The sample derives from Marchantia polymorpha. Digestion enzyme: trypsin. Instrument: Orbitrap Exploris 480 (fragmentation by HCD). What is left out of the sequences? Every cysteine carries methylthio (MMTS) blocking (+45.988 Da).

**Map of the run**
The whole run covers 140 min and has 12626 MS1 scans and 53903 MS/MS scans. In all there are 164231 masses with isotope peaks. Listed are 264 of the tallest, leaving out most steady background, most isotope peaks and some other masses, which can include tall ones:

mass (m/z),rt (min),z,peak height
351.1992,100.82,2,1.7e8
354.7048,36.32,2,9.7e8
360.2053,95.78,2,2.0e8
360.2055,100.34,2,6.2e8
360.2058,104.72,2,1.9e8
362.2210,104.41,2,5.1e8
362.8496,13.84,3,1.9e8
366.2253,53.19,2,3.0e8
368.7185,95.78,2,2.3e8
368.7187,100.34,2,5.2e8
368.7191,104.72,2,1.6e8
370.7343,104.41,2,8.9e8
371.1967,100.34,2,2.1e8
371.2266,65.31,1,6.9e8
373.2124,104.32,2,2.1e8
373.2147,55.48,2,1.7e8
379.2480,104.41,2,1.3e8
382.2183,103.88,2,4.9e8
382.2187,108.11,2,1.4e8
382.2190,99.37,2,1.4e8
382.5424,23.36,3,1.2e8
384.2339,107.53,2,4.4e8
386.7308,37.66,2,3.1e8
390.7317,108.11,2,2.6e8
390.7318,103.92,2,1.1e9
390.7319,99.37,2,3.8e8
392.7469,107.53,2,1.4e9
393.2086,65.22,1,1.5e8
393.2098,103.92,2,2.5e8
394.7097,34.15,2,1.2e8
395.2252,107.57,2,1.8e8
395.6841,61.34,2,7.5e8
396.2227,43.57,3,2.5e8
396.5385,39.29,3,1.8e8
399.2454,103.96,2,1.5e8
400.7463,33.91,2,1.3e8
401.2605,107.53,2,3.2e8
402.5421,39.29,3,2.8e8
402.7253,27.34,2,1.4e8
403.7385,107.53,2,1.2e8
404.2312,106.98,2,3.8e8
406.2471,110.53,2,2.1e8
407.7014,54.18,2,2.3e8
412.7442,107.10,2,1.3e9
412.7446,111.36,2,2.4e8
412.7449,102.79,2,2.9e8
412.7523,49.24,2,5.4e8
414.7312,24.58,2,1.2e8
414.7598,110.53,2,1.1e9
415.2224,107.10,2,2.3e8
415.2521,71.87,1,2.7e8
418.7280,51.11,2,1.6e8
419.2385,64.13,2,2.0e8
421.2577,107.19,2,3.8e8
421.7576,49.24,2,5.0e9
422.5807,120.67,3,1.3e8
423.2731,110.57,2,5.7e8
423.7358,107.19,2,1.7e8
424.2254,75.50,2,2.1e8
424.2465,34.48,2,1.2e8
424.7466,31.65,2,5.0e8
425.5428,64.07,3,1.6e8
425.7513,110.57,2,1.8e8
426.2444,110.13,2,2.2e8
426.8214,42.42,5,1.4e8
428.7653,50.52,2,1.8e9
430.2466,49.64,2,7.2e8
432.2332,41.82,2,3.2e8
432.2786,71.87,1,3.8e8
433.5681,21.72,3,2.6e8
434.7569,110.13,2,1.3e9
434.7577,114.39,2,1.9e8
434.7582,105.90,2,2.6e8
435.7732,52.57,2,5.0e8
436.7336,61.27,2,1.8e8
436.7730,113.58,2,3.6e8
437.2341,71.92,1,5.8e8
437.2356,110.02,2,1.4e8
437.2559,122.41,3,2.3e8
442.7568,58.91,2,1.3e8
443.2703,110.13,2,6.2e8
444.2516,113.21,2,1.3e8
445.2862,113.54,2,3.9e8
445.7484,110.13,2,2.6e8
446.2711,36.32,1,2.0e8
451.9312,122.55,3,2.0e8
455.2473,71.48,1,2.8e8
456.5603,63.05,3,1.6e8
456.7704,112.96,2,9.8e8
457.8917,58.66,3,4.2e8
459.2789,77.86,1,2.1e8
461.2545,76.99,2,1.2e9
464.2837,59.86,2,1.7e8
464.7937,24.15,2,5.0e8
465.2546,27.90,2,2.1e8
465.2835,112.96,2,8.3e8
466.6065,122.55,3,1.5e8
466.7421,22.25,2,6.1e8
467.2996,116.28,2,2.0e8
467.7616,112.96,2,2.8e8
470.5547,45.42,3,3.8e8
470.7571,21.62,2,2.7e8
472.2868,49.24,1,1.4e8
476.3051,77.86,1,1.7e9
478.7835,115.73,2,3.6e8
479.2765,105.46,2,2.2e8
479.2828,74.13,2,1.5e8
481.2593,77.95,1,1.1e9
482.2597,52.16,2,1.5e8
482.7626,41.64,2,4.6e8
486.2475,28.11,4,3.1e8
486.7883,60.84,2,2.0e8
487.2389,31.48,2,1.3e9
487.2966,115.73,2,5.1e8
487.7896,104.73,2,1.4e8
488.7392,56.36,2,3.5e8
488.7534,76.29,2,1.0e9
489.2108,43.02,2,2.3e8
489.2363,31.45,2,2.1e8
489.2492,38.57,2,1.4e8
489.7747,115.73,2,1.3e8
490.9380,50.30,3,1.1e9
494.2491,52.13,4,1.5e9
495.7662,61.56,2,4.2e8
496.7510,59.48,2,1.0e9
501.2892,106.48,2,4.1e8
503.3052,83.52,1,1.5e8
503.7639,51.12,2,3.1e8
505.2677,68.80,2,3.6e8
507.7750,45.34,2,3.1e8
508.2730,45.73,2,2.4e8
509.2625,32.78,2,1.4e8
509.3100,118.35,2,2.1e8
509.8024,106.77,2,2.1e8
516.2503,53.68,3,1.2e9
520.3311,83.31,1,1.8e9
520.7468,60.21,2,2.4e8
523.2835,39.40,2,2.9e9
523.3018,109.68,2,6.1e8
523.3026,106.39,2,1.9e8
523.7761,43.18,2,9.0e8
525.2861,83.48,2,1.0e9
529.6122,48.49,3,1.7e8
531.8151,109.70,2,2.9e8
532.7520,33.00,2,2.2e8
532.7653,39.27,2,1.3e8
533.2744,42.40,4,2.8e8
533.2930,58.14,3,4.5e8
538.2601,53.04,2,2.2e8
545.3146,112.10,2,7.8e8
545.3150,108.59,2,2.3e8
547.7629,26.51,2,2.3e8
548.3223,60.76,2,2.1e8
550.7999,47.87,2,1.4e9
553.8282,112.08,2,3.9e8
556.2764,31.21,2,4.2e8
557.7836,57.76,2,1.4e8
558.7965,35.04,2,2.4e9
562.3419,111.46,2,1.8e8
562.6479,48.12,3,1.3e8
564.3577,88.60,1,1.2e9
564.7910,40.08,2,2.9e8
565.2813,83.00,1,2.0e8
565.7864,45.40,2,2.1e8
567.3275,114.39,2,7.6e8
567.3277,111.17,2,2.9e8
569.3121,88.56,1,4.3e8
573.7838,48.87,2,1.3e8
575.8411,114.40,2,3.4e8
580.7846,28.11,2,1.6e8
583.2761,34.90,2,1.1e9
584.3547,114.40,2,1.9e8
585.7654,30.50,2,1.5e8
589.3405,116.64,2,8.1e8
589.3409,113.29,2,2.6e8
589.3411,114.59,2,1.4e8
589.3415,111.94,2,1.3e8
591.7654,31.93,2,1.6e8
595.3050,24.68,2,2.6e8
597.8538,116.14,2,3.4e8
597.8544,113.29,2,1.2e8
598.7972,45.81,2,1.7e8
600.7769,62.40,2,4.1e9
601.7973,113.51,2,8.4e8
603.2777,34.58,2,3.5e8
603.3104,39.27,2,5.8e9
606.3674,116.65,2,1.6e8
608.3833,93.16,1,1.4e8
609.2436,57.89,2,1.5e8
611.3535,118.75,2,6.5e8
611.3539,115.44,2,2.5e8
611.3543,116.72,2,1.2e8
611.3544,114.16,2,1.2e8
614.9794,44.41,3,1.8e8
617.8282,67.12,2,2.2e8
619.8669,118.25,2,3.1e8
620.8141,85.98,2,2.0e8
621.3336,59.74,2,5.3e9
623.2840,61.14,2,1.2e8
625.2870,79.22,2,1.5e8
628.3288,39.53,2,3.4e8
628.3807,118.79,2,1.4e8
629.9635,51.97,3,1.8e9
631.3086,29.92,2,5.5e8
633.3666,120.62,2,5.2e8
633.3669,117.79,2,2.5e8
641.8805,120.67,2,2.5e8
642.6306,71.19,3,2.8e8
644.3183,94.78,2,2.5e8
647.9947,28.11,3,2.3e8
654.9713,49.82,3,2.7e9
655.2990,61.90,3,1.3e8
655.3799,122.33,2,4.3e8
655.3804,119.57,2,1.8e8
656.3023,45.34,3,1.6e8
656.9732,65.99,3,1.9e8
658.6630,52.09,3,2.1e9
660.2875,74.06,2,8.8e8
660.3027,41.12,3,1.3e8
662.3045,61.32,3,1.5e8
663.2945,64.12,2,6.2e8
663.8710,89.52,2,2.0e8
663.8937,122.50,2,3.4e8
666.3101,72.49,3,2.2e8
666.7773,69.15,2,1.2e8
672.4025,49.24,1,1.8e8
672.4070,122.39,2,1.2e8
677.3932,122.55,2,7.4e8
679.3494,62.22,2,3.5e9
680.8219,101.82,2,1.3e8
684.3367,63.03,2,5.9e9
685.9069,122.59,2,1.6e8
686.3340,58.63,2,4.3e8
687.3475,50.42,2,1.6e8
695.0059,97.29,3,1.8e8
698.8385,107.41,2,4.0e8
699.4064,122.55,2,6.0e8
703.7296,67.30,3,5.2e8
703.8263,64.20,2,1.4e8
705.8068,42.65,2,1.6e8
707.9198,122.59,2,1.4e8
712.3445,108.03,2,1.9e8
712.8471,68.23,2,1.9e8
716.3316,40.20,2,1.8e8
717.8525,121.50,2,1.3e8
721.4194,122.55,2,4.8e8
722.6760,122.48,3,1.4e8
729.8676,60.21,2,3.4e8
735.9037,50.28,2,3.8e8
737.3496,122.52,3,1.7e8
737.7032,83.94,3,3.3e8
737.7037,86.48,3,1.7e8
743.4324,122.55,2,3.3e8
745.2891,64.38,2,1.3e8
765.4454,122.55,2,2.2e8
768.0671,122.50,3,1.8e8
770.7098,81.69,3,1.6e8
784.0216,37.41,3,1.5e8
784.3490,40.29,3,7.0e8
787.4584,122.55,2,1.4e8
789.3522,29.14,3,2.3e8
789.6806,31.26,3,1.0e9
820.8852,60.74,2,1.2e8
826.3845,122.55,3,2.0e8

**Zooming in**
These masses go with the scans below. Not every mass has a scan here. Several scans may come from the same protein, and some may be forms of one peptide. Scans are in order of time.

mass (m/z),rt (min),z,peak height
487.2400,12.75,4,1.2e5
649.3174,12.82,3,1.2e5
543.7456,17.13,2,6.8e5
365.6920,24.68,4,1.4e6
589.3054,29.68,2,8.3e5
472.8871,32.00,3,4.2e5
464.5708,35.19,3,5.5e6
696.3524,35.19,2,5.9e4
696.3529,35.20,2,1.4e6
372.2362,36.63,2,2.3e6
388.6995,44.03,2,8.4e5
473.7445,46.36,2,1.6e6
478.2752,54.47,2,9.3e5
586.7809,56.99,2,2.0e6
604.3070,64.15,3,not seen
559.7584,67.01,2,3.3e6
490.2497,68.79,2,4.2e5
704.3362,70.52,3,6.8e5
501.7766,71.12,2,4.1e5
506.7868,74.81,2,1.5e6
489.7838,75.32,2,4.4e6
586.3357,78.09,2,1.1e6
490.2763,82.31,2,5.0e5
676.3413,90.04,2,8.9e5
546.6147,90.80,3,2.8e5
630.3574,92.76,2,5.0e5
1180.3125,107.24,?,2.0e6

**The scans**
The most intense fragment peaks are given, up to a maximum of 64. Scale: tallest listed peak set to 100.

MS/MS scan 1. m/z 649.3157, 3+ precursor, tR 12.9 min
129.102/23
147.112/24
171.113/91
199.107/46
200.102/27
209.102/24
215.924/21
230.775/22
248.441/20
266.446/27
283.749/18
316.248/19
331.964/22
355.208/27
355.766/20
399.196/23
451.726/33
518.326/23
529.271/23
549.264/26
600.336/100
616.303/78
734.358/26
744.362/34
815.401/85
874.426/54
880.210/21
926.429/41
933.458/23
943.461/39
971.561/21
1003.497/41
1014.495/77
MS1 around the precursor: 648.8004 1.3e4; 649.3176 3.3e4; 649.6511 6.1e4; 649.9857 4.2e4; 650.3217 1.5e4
Interpretation: TPPAHAQTQAQAQSSSHAK
Certainty: 90%
From: RNA uridylyltransferase (AXG93_1633s1070, A0A176VSR3)
Interpreted peaks:
ion	m/z
a2	171.113
y8	815.401
y6	616.303
y10	1014.495
y17²⁺	874.426
b2	199.107
y9-NH3	926.429
b10	1003.497
y9	943.461
y7	744.362
y3	355.208
int(AQ)	200.102
y1	147.112
int(AH)	209.102
y5	529.271
y8-H2O²⁺	399.196
y1-H2O	129.102

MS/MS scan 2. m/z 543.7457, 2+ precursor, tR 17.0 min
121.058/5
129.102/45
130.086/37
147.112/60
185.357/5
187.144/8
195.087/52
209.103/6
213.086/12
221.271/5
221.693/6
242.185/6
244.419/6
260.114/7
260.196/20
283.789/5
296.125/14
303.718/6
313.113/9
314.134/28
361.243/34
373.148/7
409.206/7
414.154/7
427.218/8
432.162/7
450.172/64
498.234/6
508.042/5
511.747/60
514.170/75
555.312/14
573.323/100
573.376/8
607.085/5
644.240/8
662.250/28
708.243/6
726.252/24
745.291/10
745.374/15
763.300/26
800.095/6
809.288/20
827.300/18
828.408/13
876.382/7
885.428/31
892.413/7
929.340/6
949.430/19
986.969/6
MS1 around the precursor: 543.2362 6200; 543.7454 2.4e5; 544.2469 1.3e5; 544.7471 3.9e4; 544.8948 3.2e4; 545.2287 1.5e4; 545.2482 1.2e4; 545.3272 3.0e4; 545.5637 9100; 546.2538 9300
Interpretation: HGM[+15.9949]GDPDTLK
Certainty: 99%
From: non-specific serine/threonine protein kinase (AXG93_4530s1170, A0A176VW93)
Interpreted peaks:
ion	m/z
y5	573.323
b5	514.170
b5-CH4SO	450.172
prec-CH4SO²⁺	511.747
y1	147.112
b2	195.087
y1-H2O	129.102
y1-NH3	130.086
y3	361.243
y9-CH4SO	885.428
b7-CH4SO	662.250
int(PDT)	314.134
b8-CH4SO	763.300
b7	726.252
b8-H2O	809.288
y2	260.196
y9	949.430
b8	827.300
y7	745.374
y5-H2O	555.312
int(PDT-H2O)	296.125
y8-CH4SO	828.408
int(DP)	213.086
int(PDTL)	427.218
b9-CH4SO	876.382
b8²⁺	414.154
y8	892.413
b7-H2O	708.243
y2-H2O	242.185

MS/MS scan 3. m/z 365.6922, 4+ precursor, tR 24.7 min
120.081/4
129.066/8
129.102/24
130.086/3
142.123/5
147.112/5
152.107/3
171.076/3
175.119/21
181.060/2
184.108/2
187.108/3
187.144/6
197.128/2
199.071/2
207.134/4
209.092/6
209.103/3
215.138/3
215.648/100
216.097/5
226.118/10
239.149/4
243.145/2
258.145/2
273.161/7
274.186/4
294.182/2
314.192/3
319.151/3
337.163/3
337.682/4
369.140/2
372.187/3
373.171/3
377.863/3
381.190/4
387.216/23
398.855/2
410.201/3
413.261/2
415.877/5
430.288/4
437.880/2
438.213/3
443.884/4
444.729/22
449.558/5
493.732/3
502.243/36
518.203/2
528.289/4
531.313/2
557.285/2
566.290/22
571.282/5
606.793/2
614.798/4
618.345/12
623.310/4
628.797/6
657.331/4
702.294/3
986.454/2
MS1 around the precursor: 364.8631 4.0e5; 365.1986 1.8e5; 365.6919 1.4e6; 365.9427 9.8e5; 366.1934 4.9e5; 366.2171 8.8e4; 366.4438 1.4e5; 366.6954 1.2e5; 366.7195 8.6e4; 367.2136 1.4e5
Interpretation: LTNKDDVEDVRR
Certainty: 99%
From: non-specific serine/threonine protein kinase (AXG93_4530s1170, A0A176VW93)
Interpreted peaks:
ion	m/z
y3²⁺	215.648
y8²⁺	502.243
y6²⁺	387.216
y9²⁺	566.290
y7²⁺	444.729
y1	175.119
y4²⁺	273.161
a2	187.144
y11³⁺	449.558
y10³⁺	415.877
int(TN)	216.097
y5-NH3	657.331
y10²⁺	623.310
y10-NH3²⁺	614.798
y4-NH3	528.289
y3	430.288
y5²⁺	337.682
y3-NH3²⁺	207.134
y8-NH3²⁺	493.732
y2-NH3	314.192
b2	215.138
y9³⁺	377.863
y9-H2O²⁺	557.285
y3-NH3	413.261
b2-H2O	197.128
int(NK)	243.145
y8-NH3	986.454

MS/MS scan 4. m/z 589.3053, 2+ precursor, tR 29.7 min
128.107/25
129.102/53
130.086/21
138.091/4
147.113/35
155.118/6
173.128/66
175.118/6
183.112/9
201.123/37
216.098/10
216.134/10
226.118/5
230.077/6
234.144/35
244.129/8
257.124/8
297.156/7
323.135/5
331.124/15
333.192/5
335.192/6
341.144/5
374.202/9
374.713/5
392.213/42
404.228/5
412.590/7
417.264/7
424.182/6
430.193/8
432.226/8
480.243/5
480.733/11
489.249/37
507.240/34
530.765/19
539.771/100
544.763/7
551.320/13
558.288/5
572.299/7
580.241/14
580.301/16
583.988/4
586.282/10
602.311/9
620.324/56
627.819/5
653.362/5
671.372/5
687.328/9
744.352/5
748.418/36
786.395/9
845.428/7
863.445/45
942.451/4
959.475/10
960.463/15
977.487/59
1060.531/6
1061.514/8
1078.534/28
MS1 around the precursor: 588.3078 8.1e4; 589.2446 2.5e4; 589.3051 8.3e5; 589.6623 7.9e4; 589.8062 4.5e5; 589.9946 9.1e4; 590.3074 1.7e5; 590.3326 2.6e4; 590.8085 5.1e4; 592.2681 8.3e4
Interpretation: VTNDKLDGTSK
Certainty: 99%
From: 60S ribosomal protein L27 (AXG93_2278s1100, A0A176WHH2)
Interpreted peaks:
ion	m/z
y10²⁺	539.771
a2	173.128
y9	977.487
y6	620.324
y1-H2O	129.102
y8	863.445
y4	392.213
b2	201.123
y9²⁺	489.249
y7	748.418
y2	234.144
y1	147.113
y5	507.240
y10	1078.534
y1-NH3	130.086
y10-H2O²⁺	530.765
prec-H2O²⁺	580.301
y9-NH3	960.463
int(TND)	331.124
y9-NH3²⁺	480.733
int(TN)	216.098
y9-H2O	959.475
y2-H2O	216.134
b2-H2O	183.112
y6-H2O	602.311
y4-H2O	374.202
b7	786.395
y8²⁺	432.226
b4	430.193
int(DK)	244.129
y10-NH3	1061.514
y8-H2O	845.428
b3-H2O	297.156
int(ND)	230.077
y3	335.192
y10-H2O	1060.531
y7²⁺	374.713
b5	558.288
b6-H2O	653.362
y9-H2O²⁺	480.243
b6	671.372

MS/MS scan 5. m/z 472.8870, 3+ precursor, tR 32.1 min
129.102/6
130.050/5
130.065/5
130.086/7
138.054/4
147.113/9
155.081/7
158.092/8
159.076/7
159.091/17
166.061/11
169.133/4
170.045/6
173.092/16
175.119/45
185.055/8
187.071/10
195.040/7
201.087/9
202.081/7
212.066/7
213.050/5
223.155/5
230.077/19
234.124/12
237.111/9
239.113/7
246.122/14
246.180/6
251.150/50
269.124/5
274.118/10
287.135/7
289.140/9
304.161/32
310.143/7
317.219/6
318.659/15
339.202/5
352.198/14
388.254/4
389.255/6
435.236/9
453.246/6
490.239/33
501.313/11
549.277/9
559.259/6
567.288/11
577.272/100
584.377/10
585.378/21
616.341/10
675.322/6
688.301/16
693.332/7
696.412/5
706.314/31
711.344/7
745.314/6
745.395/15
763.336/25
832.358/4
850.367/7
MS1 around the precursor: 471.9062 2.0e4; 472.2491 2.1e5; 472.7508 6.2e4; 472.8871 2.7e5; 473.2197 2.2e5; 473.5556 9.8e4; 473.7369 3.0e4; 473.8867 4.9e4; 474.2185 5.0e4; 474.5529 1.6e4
Interpretation: LHTTNSGESWER
Certainty: 99%
From: Photosynthesis system II assembly factor Ycf48/Hcf136-like domain-containing protein (AXG93_2278s1110, A0A176WI58)
Interpreted peaks:
ion	m/z
y4	577.272
b2	251.150
y1	175.119
y3	490.239
y2	304.161
y5	706.314
y6	763.336
Imm-W	159.091
y5-H2O	688.301
b6-H2O²⁺	318.659
int(SW-CO)	246.122
b3	352.198
b5	567.288
int(GE)	187.071
int(SW)	274.118
b5-H2O	549.277
y3-NH3²⁺	237.111
b4-H2O	435.236
y4²⁺	289.140
y1-NH3	158.092
int(NS)	202.081
int(HT)	239.113
b7	711.344
int(GE-CO)	159.076
y2-NH3	287.135
y7	850.367
b7-H2O	693.332
b4	453.246
y4-H2O	559.259
a2	223.155
y7-H2O	832.358

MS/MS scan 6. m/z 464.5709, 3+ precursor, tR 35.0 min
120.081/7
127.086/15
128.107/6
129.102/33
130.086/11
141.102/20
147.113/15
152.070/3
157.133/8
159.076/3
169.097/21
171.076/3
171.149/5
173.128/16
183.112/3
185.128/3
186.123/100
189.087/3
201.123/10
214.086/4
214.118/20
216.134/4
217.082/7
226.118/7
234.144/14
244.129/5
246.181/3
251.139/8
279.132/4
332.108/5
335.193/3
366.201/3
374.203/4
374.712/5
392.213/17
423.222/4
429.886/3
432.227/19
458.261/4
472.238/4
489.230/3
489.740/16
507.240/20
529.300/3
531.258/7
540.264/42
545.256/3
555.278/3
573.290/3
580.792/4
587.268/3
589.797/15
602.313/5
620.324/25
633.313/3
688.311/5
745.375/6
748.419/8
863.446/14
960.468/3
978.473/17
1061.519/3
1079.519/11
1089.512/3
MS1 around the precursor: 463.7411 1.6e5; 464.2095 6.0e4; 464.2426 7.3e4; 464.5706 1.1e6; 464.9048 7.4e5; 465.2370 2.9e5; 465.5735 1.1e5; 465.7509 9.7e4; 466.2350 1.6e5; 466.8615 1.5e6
Against scan 4, this peptide measures about 214.09 Da heavier. The peaks in common include that scan's y3, y4, y5, y6, y7, y7²⁺, y8 and y8²⁺.
Interpretation: NVVTN[+0.9840]DKLDGTSK
Certainty: 99%
From: 60S ribosomal protein L27 (AXG93_2278s1100, A0A176WHH2)
Interpreted peaks:
ion	m/z
a2	186.123
y10²⁺	540.264
y1-H2O	129.102
y6	620.324
y5	507.240
b2	214.118
y8²⁺	432.227
y4	392.213
y9	978.473
int(VT-CO)	173.128
y9²⁺	489.740
y1	147.113
y11²⁺	589.797
y2	234.144
y8	863.446
y1-NH3	130.086
y10	1079.519
int(VT)	201.123
y7	748.419
y10-H2O²⁺	531.258
int(TN[+0.9840])	217.082
int(DK)	244.129
y7²⁺	374.712
int(TN[+0.9840]D)	332.108
y6-H2O	602.313
y11-H2O²⁺	580.792
y2-H2O	216.134
y8-H2O²⁺	423.222
y4-H2O	374.203
int(N[+0.9840]DKL)	472.238
y5-H2O	489.230
int(VT-H2O)	183.112
y9-H2O	960.468
y10-H2O	1061.519
int(GT)	159.076
y3	335.193
int(TS-H2O)	171.076
y7-NH3²⁺	366.201
int(TS)	189.087

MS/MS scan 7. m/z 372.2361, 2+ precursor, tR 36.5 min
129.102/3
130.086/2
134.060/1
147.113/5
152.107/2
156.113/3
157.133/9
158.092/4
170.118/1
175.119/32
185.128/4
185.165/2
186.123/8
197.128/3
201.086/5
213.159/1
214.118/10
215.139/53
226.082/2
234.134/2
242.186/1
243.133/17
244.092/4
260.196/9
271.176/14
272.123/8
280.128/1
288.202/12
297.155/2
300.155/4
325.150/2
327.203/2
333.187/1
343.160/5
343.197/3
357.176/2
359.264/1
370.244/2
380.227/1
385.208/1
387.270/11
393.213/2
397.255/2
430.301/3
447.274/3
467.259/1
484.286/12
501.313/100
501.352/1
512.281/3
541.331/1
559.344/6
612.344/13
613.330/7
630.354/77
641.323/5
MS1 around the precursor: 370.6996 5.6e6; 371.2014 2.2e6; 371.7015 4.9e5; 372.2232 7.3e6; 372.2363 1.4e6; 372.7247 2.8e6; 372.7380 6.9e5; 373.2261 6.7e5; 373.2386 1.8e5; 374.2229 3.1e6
Interpretation: IAEAVIK
Certainty: 90%
From: Malic enzyme (AXG93_473s1040, A0A176W3M0)
Interpreted peaks:
ion	m/z
y2	260.196
a2	157.133
y5	559.344
y1	147.113
b2	185.128
y4	430.301
y1-H2O	129.102
y1-NH3	130.086
y3	359.264
b4	385.208
y5-H2O	541.331
y2-H2O	242.186

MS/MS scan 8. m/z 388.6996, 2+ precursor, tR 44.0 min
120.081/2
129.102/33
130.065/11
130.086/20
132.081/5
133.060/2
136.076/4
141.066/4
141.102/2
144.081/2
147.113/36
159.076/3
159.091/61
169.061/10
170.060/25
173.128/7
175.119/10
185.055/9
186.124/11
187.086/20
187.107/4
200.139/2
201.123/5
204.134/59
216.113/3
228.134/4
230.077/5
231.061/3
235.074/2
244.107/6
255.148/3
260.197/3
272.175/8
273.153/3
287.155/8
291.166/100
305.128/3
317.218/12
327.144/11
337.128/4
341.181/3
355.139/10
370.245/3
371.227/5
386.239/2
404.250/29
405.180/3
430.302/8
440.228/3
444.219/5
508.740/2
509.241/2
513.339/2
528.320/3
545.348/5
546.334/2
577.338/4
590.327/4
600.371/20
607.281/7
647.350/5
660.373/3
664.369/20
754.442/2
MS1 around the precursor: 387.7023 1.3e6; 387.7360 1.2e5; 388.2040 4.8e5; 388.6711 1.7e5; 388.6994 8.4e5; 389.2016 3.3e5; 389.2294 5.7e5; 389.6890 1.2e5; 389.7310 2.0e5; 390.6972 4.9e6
Interpretation: EGWISGK
Certainty: 99%
From: Photosynthesis system II assembly factor Ycf48/Hcf136-like domain-containing protein (AXG93_2278s1110, A0A176WI58)
Interpreted peaks:
ion	m/z
y3	291.166
Imm-W	159.091
y2	204.134
y1	147.113
y1-H2O	129.102
y4	404.250
y1-NH3	130.086
y2-H2O	186.124
b3-H2O	355.139
b2-H2O	169.061
y5-NH3²⁺	287.155
int(IS-CO)	173.128
int(GW)	244.107
y6	647.350
int(IS)	201.123
y2-NH3	187.107
y5	590.327
y3-H2O	273.153
a2	159.076
int(GW-CO)	216.113
y4-H2O	386.239

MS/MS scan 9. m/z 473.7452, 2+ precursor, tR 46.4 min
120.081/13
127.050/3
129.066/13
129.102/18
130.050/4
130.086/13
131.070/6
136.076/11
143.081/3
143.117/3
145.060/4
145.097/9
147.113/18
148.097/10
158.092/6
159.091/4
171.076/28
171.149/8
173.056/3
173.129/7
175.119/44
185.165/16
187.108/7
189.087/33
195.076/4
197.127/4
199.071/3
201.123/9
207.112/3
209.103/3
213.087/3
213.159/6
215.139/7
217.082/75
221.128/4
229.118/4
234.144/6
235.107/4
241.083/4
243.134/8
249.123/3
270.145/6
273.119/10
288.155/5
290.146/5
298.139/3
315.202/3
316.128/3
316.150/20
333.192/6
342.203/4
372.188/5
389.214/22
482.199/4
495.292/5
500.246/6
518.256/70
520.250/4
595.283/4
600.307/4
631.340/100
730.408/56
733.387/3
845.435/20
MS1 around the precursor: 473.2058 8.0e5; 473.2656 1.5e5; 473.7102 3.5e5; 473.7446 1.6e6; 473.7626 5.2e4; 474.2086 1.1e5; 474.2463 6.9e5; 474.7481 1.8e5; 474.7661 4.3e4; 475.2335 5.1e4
Interpretation: TDVIEVDR
Certainty: 99%
From: 40S ribosomal protein S17 (AXG93_700s1060, A0A176WPF4)
Interpreted peaks:
ion	m/z
y5	631.340
b2	217.082
y4	518.256
y6	730.408
y1	175.119
a2	189.087
y3	389.214
y7	845.435
b3	316.150
int(VI-CO)	185.165
y2-NH3	273.119
int(EV-CO)	201.123
int(IE)	243.134
int(IE-CO)	215.139
y1-NH3	158.092
y4-H2O	500.246
int(VI)	213.159
y2	290.146
y3-NH3	372.188
a3	288.155
int(VIE)	342.203
int(EV)	229.118
b3-H2O	298.139
b2-H2O	199.071

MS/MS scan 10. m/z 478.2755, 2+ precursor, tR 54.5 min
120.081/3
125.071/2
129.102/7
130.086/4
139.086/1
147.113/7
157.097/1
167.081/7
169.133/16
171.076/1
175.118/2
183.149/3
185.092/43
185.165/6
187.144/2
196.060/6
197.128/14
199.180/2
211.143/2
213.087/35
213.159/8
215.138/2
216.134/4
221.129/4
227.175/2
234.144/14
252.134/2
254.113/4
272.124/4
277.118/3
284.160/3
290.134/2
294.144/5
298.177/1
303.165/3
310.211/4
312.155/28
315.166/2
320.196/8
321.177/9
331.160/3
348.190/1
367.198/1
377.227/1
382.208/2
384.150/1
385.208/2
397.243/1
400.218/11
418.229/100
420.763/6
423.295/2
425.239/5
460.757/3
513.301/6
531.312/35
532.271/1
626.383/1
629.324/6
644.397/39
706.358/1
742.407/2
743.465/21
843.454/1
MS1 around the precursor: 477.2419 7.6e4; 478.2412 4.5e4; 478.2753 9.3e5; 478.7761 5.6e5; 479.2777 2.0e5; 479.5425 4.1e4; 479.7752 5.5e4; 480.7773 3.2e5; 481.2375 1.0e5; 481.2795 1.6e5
Interpretation: DPVILPSSK
Certainty: 99%
From: RING-type E3 ubiquitin transferase (Mp_6g01260, A0AAF6BMB9)
Interpreted peaks:
ion	m/z
y4	418.229
a2	185.092
y6	644.397
b2	213.087
y5	531.312
b3	312.155
y7	743.465
int(PV-CO)	169.133
y2	234.144
int(PV)	197.128
y4-H2O	400.218
y3	321.177
int(VI)	213.159
y1-H2O	129.102
y1	147.113
int(VI-CO)	185.165
y8²⁺	420.763
y5-H2O	513.301
b3-H2O	294.144
b4	425.239
y2-H2O	216.134
int(PVI)	310.211
y1-NH3	130.086
int(PSS)	272.124
int(PSS-H2O)	254.113
y3-H2O	303.165
a3	284.160
int(LP-CO)	183.149
int(LP)	211.143
int(IL)	227.175
int(LPSS)	385.208
int(IL-CO)	199.180
int(PVIL)	423.295
a4	397.243
int(LPS)	298.177
y6-H2O	626.383

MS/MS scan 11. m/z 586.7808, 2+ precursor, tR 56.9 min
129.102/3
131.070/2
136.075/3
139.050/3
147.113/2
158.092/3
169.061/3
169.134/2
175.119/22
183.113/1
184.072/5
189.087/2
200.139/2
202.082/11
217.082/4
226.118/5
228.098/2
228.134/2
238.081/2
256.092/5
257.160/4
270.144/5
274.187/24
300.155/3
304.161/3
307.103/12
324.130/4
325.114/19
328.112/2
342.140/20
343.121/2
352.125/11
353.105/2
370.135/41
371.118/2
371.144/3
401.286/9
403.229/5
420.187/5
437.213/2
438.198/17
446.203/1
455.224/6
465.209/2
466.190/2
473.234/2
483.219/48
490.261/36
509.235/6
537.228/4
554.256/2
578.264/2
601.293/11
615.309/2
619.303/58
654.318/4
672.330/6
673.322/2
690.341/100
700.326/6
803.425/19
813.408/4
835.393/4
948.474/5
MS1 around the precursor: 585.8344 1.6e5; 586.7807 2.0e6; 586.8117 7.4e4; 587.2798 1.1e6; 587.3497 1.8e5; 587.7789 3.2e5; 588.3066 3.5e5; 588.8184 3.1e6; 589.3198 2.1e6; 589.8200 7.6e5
Interpretation: [-17.0265]-QGSNLAESEVR
Certainty: 99%
From: non-specific serine/threonine protein kinase (AXG93_4530s1170, A0A176VW93)
Interpreted peaks:
ion	m/z
y6	690.341
y5	619.303
b5	483.219
b4	370.135
y4	490.261
y2	274.187
y1	175.119
a4	342.140
y7	803.425
b4-H2O	352.125
y5-H2O	601.293
int(SN)	202.082
a5	455.224
y6-H2O	672.330
b3	256.092
int(SN-H2O)	184.072
y3	403.229
y2-NH3	257.160
b6-NH3	537.228
int(ES)	217.082
b2	169.061
y1-NH3	158.092
int(NL-CO)	200.139
b5-H2O	465.209
b6	554.256
int(ES-CO)	189.087
b5-NH3	466.190
int(NL)	228.134
b4-NH3	353.105
a3	228.098
y4-NH3	473.234
prec-NH3²⁺	578.264
b3-H2O	238.081

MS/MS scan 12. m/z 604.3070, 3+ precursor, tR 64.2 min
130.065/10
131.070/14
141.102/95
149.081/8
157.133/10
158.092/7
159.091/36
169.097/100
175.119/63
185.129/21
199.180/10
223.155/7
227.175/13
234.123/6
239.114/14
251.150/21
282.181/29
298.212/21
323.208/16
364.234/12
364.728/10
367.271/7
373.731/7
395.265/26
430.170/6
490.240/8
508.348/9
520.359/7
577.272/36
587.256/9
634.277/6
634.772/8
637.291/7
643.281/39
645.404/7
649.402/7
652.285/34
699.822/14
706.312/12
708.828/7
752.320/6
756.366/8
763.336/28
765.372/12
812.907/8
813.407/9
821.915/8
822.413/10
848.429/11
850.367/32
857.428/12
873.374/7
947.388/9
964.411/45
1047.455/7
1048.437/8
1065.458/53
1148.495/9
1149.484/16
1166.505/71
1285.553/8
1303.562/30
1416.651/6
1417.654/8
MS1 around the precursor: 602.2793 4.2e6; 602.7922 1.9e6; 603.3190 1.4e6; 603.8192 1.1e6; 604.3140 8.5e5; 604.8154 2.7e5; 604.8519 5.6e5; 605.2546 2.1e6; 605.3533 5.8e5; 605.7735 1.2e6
Relative to scan 5, this peptide measures about 394.26 Da heavier. Shared peaks include scan 5's y1, y3, y4, y5, y6 and y7. Moved by the same mass: scan 5's b2 to 645.404 (b6 here).
Interpretation: PAILLHTTNSGESWER
Certainty: 99%
From: Photosynthesis system II assembly factor Ycf48/Hcf136-like domain-containing protein (AXG93_2278s1110, A0A176WI58)
Interpreted peaks:
ion	m/z
b2	169.097
a2	141.102
y10	1166.505
y1	175.119
y9	1065.458
y8	964.411
y11-H2O²⁺	643.281
Imm-W	159.091
y4	577.272
y11²⁺	652.285
y7	850.367
y11	1303.562
b3	282.181
y6	763.336
b4	395.265
int(LH)	251.150
int(AIL)	298.212
int(AI)	185.129
b6²⁺	323.208
y10-NH3	1149.484
y12-H2O²⁺	699.822
int(HT)	239.114
int(IL)	227.175
y13²⁺	765.372
y15²⁺	857.428
int(LLH)	364.234
y5	706.312
y15-H2O²⁺	848.429
int(AI-CO)	157.133
b7-H2O²⁺	364.728
int(IL-CO)	199.180
y14²⁺ isotope	822.413
b5	508.348
y10-H2O	1148.495
y14-H2O²⁺ isotope	813.407
y8-NH3	947.388
y12 isotope	1417.654
y9-NH3	1048.437
y13-H2O²⁺	756.366
y14²⁺	821.915
y11-H2O	1285.553
y14-H2O²⁺	812.907
y3	490.240
y9-H2O	1047.455
y12²⁺	708.828
y1-NH3	158.092
b7²⁺	373.731
b6	645.404
a4	367.271
int(LH-CO)	223.155
y12	1416.651

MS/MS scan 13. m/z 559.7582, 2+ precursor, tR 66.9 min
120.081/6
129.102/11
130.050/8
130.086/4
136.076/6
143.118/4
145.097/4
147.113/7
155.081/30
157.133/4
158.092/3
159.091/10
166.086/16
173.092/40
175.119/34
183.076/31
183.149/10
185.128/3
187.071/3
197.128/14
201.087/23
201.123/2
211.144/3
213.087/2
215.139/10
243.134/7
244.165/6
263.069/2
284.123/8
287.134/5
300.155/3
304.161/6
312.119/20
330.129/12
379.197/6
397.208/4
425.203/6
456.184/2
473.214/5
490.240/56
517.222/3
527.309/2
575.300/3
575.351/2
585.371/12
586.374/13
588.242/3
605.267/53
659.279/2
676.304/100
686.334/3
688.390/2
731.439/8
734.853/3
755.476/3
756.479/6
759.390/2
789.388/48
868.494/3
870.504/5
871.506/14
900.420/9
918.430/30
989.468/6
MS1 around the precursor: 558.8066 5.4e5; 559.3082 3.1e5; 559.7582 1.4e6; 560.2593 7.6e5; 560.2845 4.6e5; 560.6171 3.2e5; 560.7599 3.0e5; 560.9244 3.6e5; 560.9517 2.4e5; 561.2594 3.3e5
Interpretation: EAELADWER
Certainty: 99%
From: Photosynthesis system II assembly factor Ycf48/Hcf136-like domain-containing protein (AXG93_2278s1110, A0A176WI58)
Interpreted peaks:
ion	m/z
y5	676.304
y3	490.240
y4	605.267
y6	789.388
a2	173.092
y1	175.119
b2-H2O	183.076
y7	918.430
b2	201.087
b3-H2O	312.119
b3	330.129
Imm-W	159.091
int(EL-CO)	215.139
y7-H2O	900.420
int(EL)	243.134
y2	304.161
y8	989.468
b4-H2O	425.203
y2-NH3	287.134
y3-NH3	473.214
int(LA-CO)	157.133
int(LA)	185.128
y4-NH3	588.242
y1-NH3	158.092
int(LAD)	300.155
int(AD)	187.071
y5-NH3	659.279

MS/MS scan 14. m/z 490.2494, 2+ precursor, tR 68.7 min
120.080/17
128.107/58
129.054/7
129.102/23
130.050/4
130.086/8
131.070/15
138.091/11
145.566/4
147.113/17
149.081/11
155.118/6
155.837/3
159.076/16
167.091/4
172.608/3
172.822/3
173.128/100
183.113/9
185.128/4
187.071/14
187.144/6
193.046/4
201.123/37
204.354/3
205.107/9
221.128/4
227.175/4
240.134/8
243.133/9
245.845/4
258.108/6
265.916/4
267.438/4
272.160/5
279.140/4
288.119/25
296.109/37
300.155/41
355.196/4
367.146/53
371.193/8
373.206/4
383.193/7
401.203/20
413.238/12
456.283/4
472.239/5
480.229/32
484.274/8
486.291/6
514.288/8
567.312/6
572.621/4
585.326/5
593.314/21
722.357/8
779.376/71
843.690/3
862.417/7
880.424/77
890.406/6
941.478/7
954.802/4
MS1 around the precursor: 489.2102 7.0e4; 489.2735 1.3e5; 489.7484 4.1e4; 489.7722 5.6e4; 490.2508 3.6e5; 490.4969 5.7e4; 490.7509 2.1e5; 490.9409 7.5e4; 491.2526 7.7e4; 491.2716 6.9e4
Interpretation: VTGELLACK
Certainty: 99%
From: non-specific serine/threonine protein kinase (AXG93_4530s1170, A0A176VW93)
Interpreted peaks:
ion	m/z
a2	173.128
y8	880.424
y7	779.376
y3	367.146
int(GEL)	300.155
b2	201.123
y2	296.109
y4	480.229
int(TGE)	288.119
y1-H2O	129.102
y5	593.314
int(TGEL)	401.203
y1	147.113
int(TG)	159.076
int(GE)	187.071
int(GELL)	413.238
b2-H2O	183.113
int(EL)	243.133
b3-H2O	240.134
y1-NH3	130.086
y6	722.357
y8-H2O	862.417
int(LL)	227.175
int(LA)	185.128

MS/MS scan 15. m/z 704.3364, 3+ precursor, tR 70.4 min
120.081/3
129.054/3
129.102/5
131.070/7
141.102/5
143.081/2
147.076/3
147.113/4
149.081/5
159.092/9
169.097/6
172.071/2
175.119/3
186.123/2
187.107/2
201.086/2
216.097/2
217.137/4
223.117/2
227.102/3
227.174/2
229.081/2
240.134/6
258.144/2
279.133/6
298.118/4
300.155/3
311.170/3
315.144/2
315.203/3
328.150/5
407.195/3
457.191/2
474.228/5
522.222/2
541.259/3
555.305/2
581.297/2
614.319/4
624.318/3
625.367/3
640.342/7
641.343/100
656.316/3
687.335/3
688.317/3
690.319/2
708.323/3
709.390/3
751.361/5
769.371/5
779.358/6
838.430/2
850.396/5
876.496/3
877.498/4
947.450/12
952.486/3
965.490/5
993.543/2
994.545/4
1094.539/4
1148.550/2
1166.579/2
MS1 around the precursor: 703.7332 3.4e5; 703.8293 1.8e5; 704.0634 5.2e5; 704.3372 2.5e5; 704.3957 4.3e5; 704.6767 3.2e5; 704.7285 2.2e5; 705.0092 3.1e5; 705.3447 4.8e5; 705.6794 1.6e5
Interpretation: not identified

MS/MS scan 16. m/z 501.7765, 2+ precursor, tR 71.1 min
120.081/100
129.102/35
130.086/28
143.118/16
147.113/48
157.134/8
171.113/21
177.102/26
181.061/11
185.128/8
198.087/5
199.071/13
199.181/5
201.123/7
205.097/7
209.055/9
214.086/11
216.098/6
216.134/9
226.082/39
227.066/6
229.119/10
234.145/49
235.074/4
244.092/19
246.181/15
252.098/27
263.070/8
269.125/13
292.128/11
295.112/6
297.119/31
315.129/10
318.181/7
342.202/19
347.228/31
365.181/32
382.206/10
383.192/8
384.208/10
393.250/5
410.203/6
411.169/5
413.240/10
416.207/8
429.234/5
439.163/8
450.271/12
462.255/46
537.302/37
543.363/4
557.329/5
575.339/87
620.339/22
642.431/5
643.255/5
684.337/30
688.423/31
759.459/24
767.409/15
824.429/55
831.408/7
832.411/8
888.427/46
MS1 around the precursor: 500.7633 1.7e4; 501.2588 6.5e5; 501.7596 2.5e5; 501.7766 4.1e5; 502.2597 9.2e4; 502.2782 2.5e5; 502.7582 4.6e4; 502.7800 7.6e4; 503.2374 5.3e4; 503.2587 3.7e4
Interpretation: ENALLDLSK
Certainty: 99%
From: Uncharacterized protein (Mp_7g18270, A0AAF6C119)
Interpreted peaks:
ion	m/z
y5	575.339
y2	234.145
y1	147.113
y4	462.255
b2-H2O	226.082
y1-H2O	129.102
y6	688.423
b3-H2O	297.119
y3	347.228
y1-NH3	130.086
y7	759.459
int(LLD)	342.202
b2	244.092
int(ALLD)	413.240
b3	315.129
y2-H2O	216.134
b4-H2O	410.203
b2-NH3	227.066
a2	216.098
int(LDLS)	429.234
y5-H2O	557.329
Probably co-isolated: LGFM[+15.9949]SGFVK (2+), giving b2 171.113, y2 246.181, b3 318.181, y3 393.250, y4 450.271, y5 537.302, y6 684.337, y7 831.408, y8 888.427

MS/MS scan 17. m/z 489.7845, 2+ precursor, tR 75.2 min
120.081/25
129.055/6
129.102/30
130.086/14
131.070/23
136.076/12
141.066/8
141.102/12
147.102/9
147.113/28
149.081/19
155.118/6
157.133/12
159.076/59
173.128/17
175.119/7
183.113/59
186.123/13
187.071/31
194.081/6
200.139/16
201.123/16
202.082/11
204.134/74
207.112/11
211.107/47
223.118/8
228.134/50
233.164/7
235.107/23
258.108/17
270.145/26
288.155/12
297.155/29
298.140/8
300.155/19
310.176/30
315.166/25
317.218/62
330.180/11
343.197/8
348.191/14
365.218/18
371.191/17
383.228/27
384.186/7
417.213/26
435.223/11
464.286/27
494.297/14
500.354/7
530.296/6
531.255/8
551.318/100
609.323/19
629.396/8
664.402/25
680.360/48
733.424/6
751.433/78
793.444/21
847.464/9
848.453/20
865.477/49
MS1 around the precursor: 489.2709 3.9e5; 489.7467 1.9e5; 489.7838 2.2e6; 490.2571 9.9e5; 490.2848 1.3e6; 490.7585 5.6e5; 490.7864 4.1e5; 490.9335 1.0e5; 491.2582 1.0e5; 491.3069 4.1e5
Interpretation: LNSISFLGK
Certainty: 99%
From: Photosynthesis system II assembly factor Ycf48/Hcf136-like domain-containing protein (AXG93_2278s1110, A0A176WI58)
Interpreted peaks:
ion	m/z
y5	551.318
y7	751.433
y2	204.134
y3	317.218
int(SI-H2O)	183.113
b2	228.134
y8	865.477
b2-NH3	211.107
y1-H2O	129.102
b3-H2O	297.155
y1	147.113
y4	464.286
int(SIS-H2O)	270.145
Imm-F	120.081
b3	315.166
y6	664.402
int(SF)	235.107
y8-NH3	848.453
int(SI-CO)	173.128
a2	200.139
int(SI)	201.123
int(ISF)	348.191
y1-NH3	130.086
y2-H2O	186.123
int(SIS)	288.155
int(SF-CO)	207.112
int(ISF-H2O)	330.180
int(SISF)	435.223
int(NS)	202.082
y8-H2O	847.464
b3-NH3	298.140
y7-H2O	733.424

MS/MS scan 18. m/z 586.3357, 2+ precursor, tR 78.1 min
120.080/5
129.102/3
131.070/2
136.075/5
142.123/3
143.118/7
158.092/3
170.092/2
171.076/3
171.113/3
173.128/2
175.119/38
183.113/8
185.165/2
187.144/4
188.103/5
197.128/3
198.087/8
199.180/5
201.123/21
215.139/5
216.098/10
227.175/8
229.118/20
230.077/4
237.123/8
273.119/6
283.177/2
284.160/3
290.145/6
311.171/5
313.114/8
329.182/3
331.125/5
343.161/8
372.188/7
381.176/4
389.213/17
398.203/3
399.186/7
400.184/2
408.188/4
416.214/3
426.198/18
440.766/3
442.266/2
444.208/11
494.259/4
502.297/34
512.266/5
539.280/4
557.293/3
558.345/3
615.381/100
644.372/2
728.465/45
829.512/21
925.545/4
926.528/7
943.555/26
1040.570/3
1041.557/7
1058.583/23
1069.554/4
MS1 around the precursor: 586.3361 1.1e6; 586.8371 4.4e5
Interpretation: LDNTILIVDR
Certainty: 99%
From: BTB domain-containing protein (AXG93_3005s1200, A0A176WM81)
Interpreted peaks:
ion	m/z
y5	615.381
y6	728.465
y1	175.119
y4	502.297
y8	943.555
y9	1058.583
y7	829.512
a2	201.123
b2	229.118
b4-H2O	426.198
y3	389.213
b4	444.208
int(NT)	216.098
int(NT-H2O)	198.087
int(IL)	227.175
b3	343.161
int(DNT-H2O)	313.114
y9-NH3	1041.557
y3-NH3	372.188
y8-NH3	926.528
y2-NH3	273.119
y2	290.145
int(IL-CO)	199.180
int(DNT)	331.125
int(NT-CO)	188.103
int(TI)	215.139
int(NTI-H2O)	311.171
b5-H2O	539.280
int(TI-CO)	187.144
int(DN)	230.077
y8-H2O	925.545
a4	416.214
int(NTI)	329.182
b5	557.293
int(TI-H2O)	197.128
y9-H2O	1040.570
y1-NH3	158.092
int(NTIL)	442.266

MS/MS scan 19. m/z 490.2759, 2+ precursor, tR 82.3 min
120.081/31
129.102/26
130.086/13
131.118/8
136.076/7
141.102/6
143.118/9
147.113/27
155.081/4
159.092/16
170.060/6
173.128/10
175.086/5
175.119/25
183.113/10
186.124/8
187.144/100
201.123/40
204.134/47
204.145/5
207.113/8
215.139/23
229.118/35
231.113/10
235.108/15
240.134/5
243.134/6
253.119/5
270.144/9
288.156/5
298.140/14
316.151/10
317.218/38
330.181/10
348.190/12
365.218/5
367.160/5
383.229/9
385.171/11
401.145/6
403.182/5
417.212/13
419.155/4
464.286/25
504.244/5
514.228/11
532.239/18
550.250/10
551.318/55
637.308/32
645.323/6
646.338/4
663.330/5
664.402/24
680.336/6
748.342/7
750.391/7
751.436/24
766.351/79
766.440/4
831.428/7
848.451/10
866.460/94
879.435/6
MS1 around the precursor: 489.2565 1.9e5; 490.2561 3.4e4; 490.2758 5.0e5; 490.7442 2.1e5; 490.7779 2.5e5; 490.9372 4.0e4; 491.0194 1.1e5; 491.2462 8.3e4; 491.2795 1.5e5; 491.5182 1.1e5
Relative to scan 17, this peptide measures about 0.98 Da heavier. Recurring here: that scan's y1, y2, y3, y4, y5, y6 and y7. Moved by the same mass: that scan's b2 to 229.118, b3 to 316.151, y8 to 866.460.
Interpretation: LN[+0.9840]SISFLGK
Certainty: 99%
From: Photosynthesis system II assembly factor Ycf48/Hcf136-like domain-containing protein (AXG93_2278s1110, A0A176WI58)
Interpreted peaks:
ion	m/z
y8	866.460
y5	551.318
y2	204.134
a2	201.123
y3	317.218
b2	229.118
Imm-F	120.081
y1	147.113
y1-H2O	129.102
y4	464.286
y6	664.402
y7	751.436
int(SF)	235.108
b3-H2O	298.140
y1-NH3	130.086
int(ISF)	348.190
b3	316.151
y8-H2O	848.451
int(ISF-H2O)	330.181
y2-H2O	186.124
int(SF-CO)	207.113
b6-H2O	645.323
b6	663.330
a3	288.156
int(N[+0.9840]SIS)	403.182

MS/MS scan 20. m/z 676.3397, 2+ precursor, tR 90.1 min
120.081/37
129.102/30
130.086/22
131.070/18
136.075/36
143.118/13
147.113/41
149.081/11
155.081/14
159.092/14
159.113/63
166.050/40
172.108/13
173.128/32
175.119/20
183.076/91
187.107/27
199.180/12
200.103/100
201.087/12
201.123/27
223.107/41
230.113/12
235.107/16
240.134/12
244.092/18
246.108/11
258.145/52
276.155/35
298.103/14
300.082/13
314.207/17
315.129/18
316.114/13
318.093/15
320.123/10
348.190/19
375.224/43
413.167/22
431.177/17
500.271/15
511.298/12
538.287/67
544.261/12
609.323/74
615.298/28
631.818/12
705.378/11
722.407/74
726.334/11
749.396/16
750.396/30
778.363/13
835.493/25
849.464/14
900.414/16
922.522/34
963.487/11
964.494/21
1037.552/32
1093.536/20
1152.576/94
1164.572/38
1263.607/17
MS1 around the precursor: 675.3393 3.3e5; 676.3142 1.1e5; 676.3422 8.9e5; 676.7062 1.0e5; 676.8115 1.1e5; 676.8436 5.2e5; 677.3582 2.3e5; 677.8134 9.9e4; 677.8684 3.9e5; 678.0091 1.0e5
Interpretation: AQDDSILAYVEK
Certainty: 99%
From: Malic enzyme (AXG93_473s1040, A0A176W3M0)
Interpreted peaks:
ion	m/z
b2	200.103
y10	1152.576
b2-NH3	183.076
y5	609.323
y6	722.407
y4	538.287
y2-H2O	258.145
y3	375.224
y1	147.113
Imm-Y	136.075
y2	276.155
y8	922.522
int(SI-CO)	173.128
y9	1037.552
y1-H2O	129.102
int(SI)	201.123
y7	835.493
y1-NH3	130.086
int(LAY)	348.190
b3	315.129
int(QD)	244.092
int(DDSI)	431.177
y11-NH3	1263.607
int(SIL)	314.207
int(AY)	235.107
int(DDS)	318.093
b3-NH3	298.103
int(DDS-H2O)	300.082
a2	172.108
y11-H2O²⁺	631.818
y6-NH3	705.378
b7-NH3	726.334

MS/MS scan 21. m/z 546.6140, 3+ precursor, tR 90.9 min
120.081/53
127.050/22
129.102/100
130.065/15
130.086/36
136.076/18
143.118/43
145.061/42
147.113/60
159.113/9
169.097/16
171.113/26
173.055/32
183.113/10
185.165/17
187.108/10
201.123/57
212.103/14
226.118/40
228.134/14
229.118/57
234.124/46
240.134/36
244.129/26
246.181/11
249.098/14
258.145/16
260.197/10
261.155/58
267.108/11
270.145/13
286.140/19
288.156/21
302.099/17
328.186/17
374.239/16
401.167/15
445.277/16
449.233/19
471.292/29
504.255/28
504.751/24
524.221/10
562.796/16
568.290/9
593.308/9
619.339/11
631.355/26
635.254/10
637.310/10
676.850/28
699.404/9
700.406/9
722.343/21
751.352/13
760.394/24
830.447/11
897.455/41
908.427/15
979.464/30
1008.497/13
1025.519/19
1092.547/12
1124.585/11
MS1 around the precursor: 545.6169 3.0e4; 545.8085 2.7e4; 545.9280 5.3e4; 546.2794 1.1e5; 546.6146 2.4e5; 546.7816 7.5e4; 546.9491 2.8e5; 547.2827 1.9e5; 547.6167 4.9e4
Interpretation: DGLDLVQHEWALNK
Certainty: 99%
From: ER membrane protein complex subunit 3 (AXG93_1913s1680, A0A176WLF2)
Interpreted peaks:
ion	m/z
y1-H2O	129.102
y1	147.113
y2	261.155
a2	145.061
y7	897.455
y1-NH3	130.086
b2	173.055
y8-H2O²⁺	504.255
y11²⁺	676.850
y2-NH3	244.129
y5	631.355
y6	760.394
y8-NH3²⁺	504.751
b3	286.140
y7²⁺	449.233
y8	1025.519
int(DLV)	328.186
a3	258.145
y3	374.239
y9²⁺	562.796
y4	445.277
b4	401.167
y8-NH3	1008.497
y10²⁺	619.339
y9	1124.585
int(HEWA)	524.221

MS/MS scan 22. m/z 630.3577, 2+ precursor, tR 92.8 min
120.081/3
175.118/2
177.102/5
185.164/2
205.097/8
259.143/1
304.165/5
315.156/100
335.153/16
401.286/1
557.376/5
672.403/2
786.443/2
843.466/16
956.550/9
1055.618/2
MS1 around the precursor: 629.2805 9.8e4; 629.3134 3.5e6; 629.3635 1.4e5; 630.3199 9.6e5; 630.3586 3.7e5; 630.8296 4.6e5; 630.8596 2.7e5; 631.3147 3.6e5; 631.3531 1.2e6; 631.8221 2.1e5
Interpretation: GFVIGNDGVLLR
Certainty: 99%
From: Photosynthesis system II assembly factor Ycf48/Hcf136-like domain-containing protein (AXG93_2278s1110, A0A176WI58)
Interpreted peaks:
ion	m/z
y8	843.466
y9	956.550
b2	205.097
a2	177.102
y5	557.376
b3	304.165
Imm-F	120.081
y7	786.443
y1	175.118
y6	672.403
y10	1055.618
y3	401.286

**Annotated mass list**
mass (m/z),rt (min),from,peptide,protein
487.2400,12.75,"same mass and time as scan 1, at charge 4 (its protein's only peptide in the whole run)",TPPAHAQTQAQAQSSSHAK,RNA uridylyltransferase (A0A176VSR3) (rests on one peptide)
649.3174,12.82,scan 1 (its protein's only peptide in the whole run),TPPAHAQTQAQAQSSSHAK,RNA uridylyltransferase (A0A176VSR3) (rests on one peptide)
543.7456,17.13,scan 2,HGM[+15.9949]GDPDTLK,non-specific serine/threonine protein kinase (A0A176VW93)
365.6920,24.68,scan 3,LTNKDDVEDVRR,non-specific serine/threonine protein kinase (A0A176VW93)
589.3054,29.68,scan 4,VTNDKLDGTSK,60S ribosomal protein L27 (A0A176WHH2)
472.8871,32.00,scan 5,LHTTNSGESWER,Photosynthesis system II assembly factor Ycf48/Hcf136-like domain-containing protein (A0A176WI58)
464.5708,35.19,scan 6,NVVTN[+0.9840]DKLDGTSK,60S ribosomal protein L27 (A0A176WHH2)
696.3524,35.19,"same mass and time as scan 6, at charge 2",NVVTN[+0.9840]DKLDGTSK,60S ribosomal protein L27 (A0A176WHH2)
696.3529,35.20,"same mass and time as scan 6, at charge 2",NVVTN[+0.9840]DKLDGTSK,60S ribosomal protein L27 (A0A176WHH2)
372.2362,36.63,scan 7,IAEAVIK,Malic enzyme (A0A176W3M0)
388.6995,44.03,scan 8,EGWISGK,Photosynthesis system II assembly factor Ycf48/Hcf136-like domain-containing protein (A0A176WI58)
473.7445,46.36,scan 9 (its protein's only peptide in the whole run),TDVIEVDR,40S ribosomal protein S17 (A0A176WPF4) (rests on one peptide)
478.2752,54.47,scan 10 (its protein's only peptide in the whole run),DPVILPSSK,RING-type E3 ubiquitin transferase (A0AAF6BMB9) (rests on one peptide)
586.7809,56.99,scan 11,[-17.0265]-QGSNLAESEVR,non-specific serine/threonine protein kinase (A0A176VW93)
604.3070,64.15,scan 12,PAILLHTTNSGESWER,Photosynthesis system II assembly factor Ycf48/Hcf136-like domain-containing protein (A0A176WI58)
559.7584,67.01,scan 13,EAELADWER,Photosynthesis system II assembly factor Ycf48/Hcf136-like domain-containing protein (A0A176WI58)
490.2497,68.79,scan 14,VTGELLACK,non-specific serine/threonine protein kinase (A0A176VW93)
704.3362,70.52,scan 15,no label,-
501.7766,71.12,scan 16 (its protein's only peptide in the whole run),ENALLDLSK,Uncharacterized protein (A0AAF6C119) (rests on one peptide)
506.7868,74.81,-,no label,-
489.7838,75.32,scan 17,LNSISFLGK,Photosynthesis system II assembly factor Ycf48/Hcf136-like domain-containing protein (A0A176WI58)
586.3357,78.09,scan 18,LDNTILIVDR,BTB domain-containing protein (A0A176WM81)
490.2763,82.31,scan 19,LN[+0.9840]SISFLGK,Photosynthesis system II assembly factor Ycf48/Hcf136-like domain-containing protein (A0A176WI58)
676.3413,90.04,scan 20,AQDDSILAYVEK,Malic enzyme (A0A176W3M0)
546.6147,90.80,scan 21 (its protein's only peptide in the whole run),DGLDLVQHEWALNK,ER membrane protein complex subunit 3 (A0A176WLF2) (rests on one peptide)
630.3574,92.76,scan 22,GFVIGNDGVLLR,Photosynthesis system II assembly factor Ycf48/Hcf136-like domain-containing protein (A0A176WI58)
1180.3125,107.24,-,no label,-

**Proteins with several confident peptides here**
- Scans 2, 3, 11 and 14: 4 peptides of non-specific serine/threonine protein kinase (AXG93_4530s1170, A0A176VW93). These scans cover residues 102-110, 117-128, 414-424 and 486-495 of its 588 residues.
- Scans 4 and 6: 2 peptides of 60S ribosomal protein L27 (AXG93_2278s1100, A0A176WHH2). These scans cover residues 93-105 of its 135 residues.
- Scans 5, 8, 12, 13, 17, 19 and 22: 6 peptides of Photosynthesis system II assembly factor Ycf48/Hcf136-like domain-containing protein (AXG93_2278s1110, A0A176WI58). These scans cover residues 112-120, 180-211 and 422-433 of its 436 residues.
- Scans 7 and 20: 2 peptides of Malic enzyme (AXG93_473s1040, A0A176W3M0). These scans cover residues 569-575 and 598-609 of its 623 residues.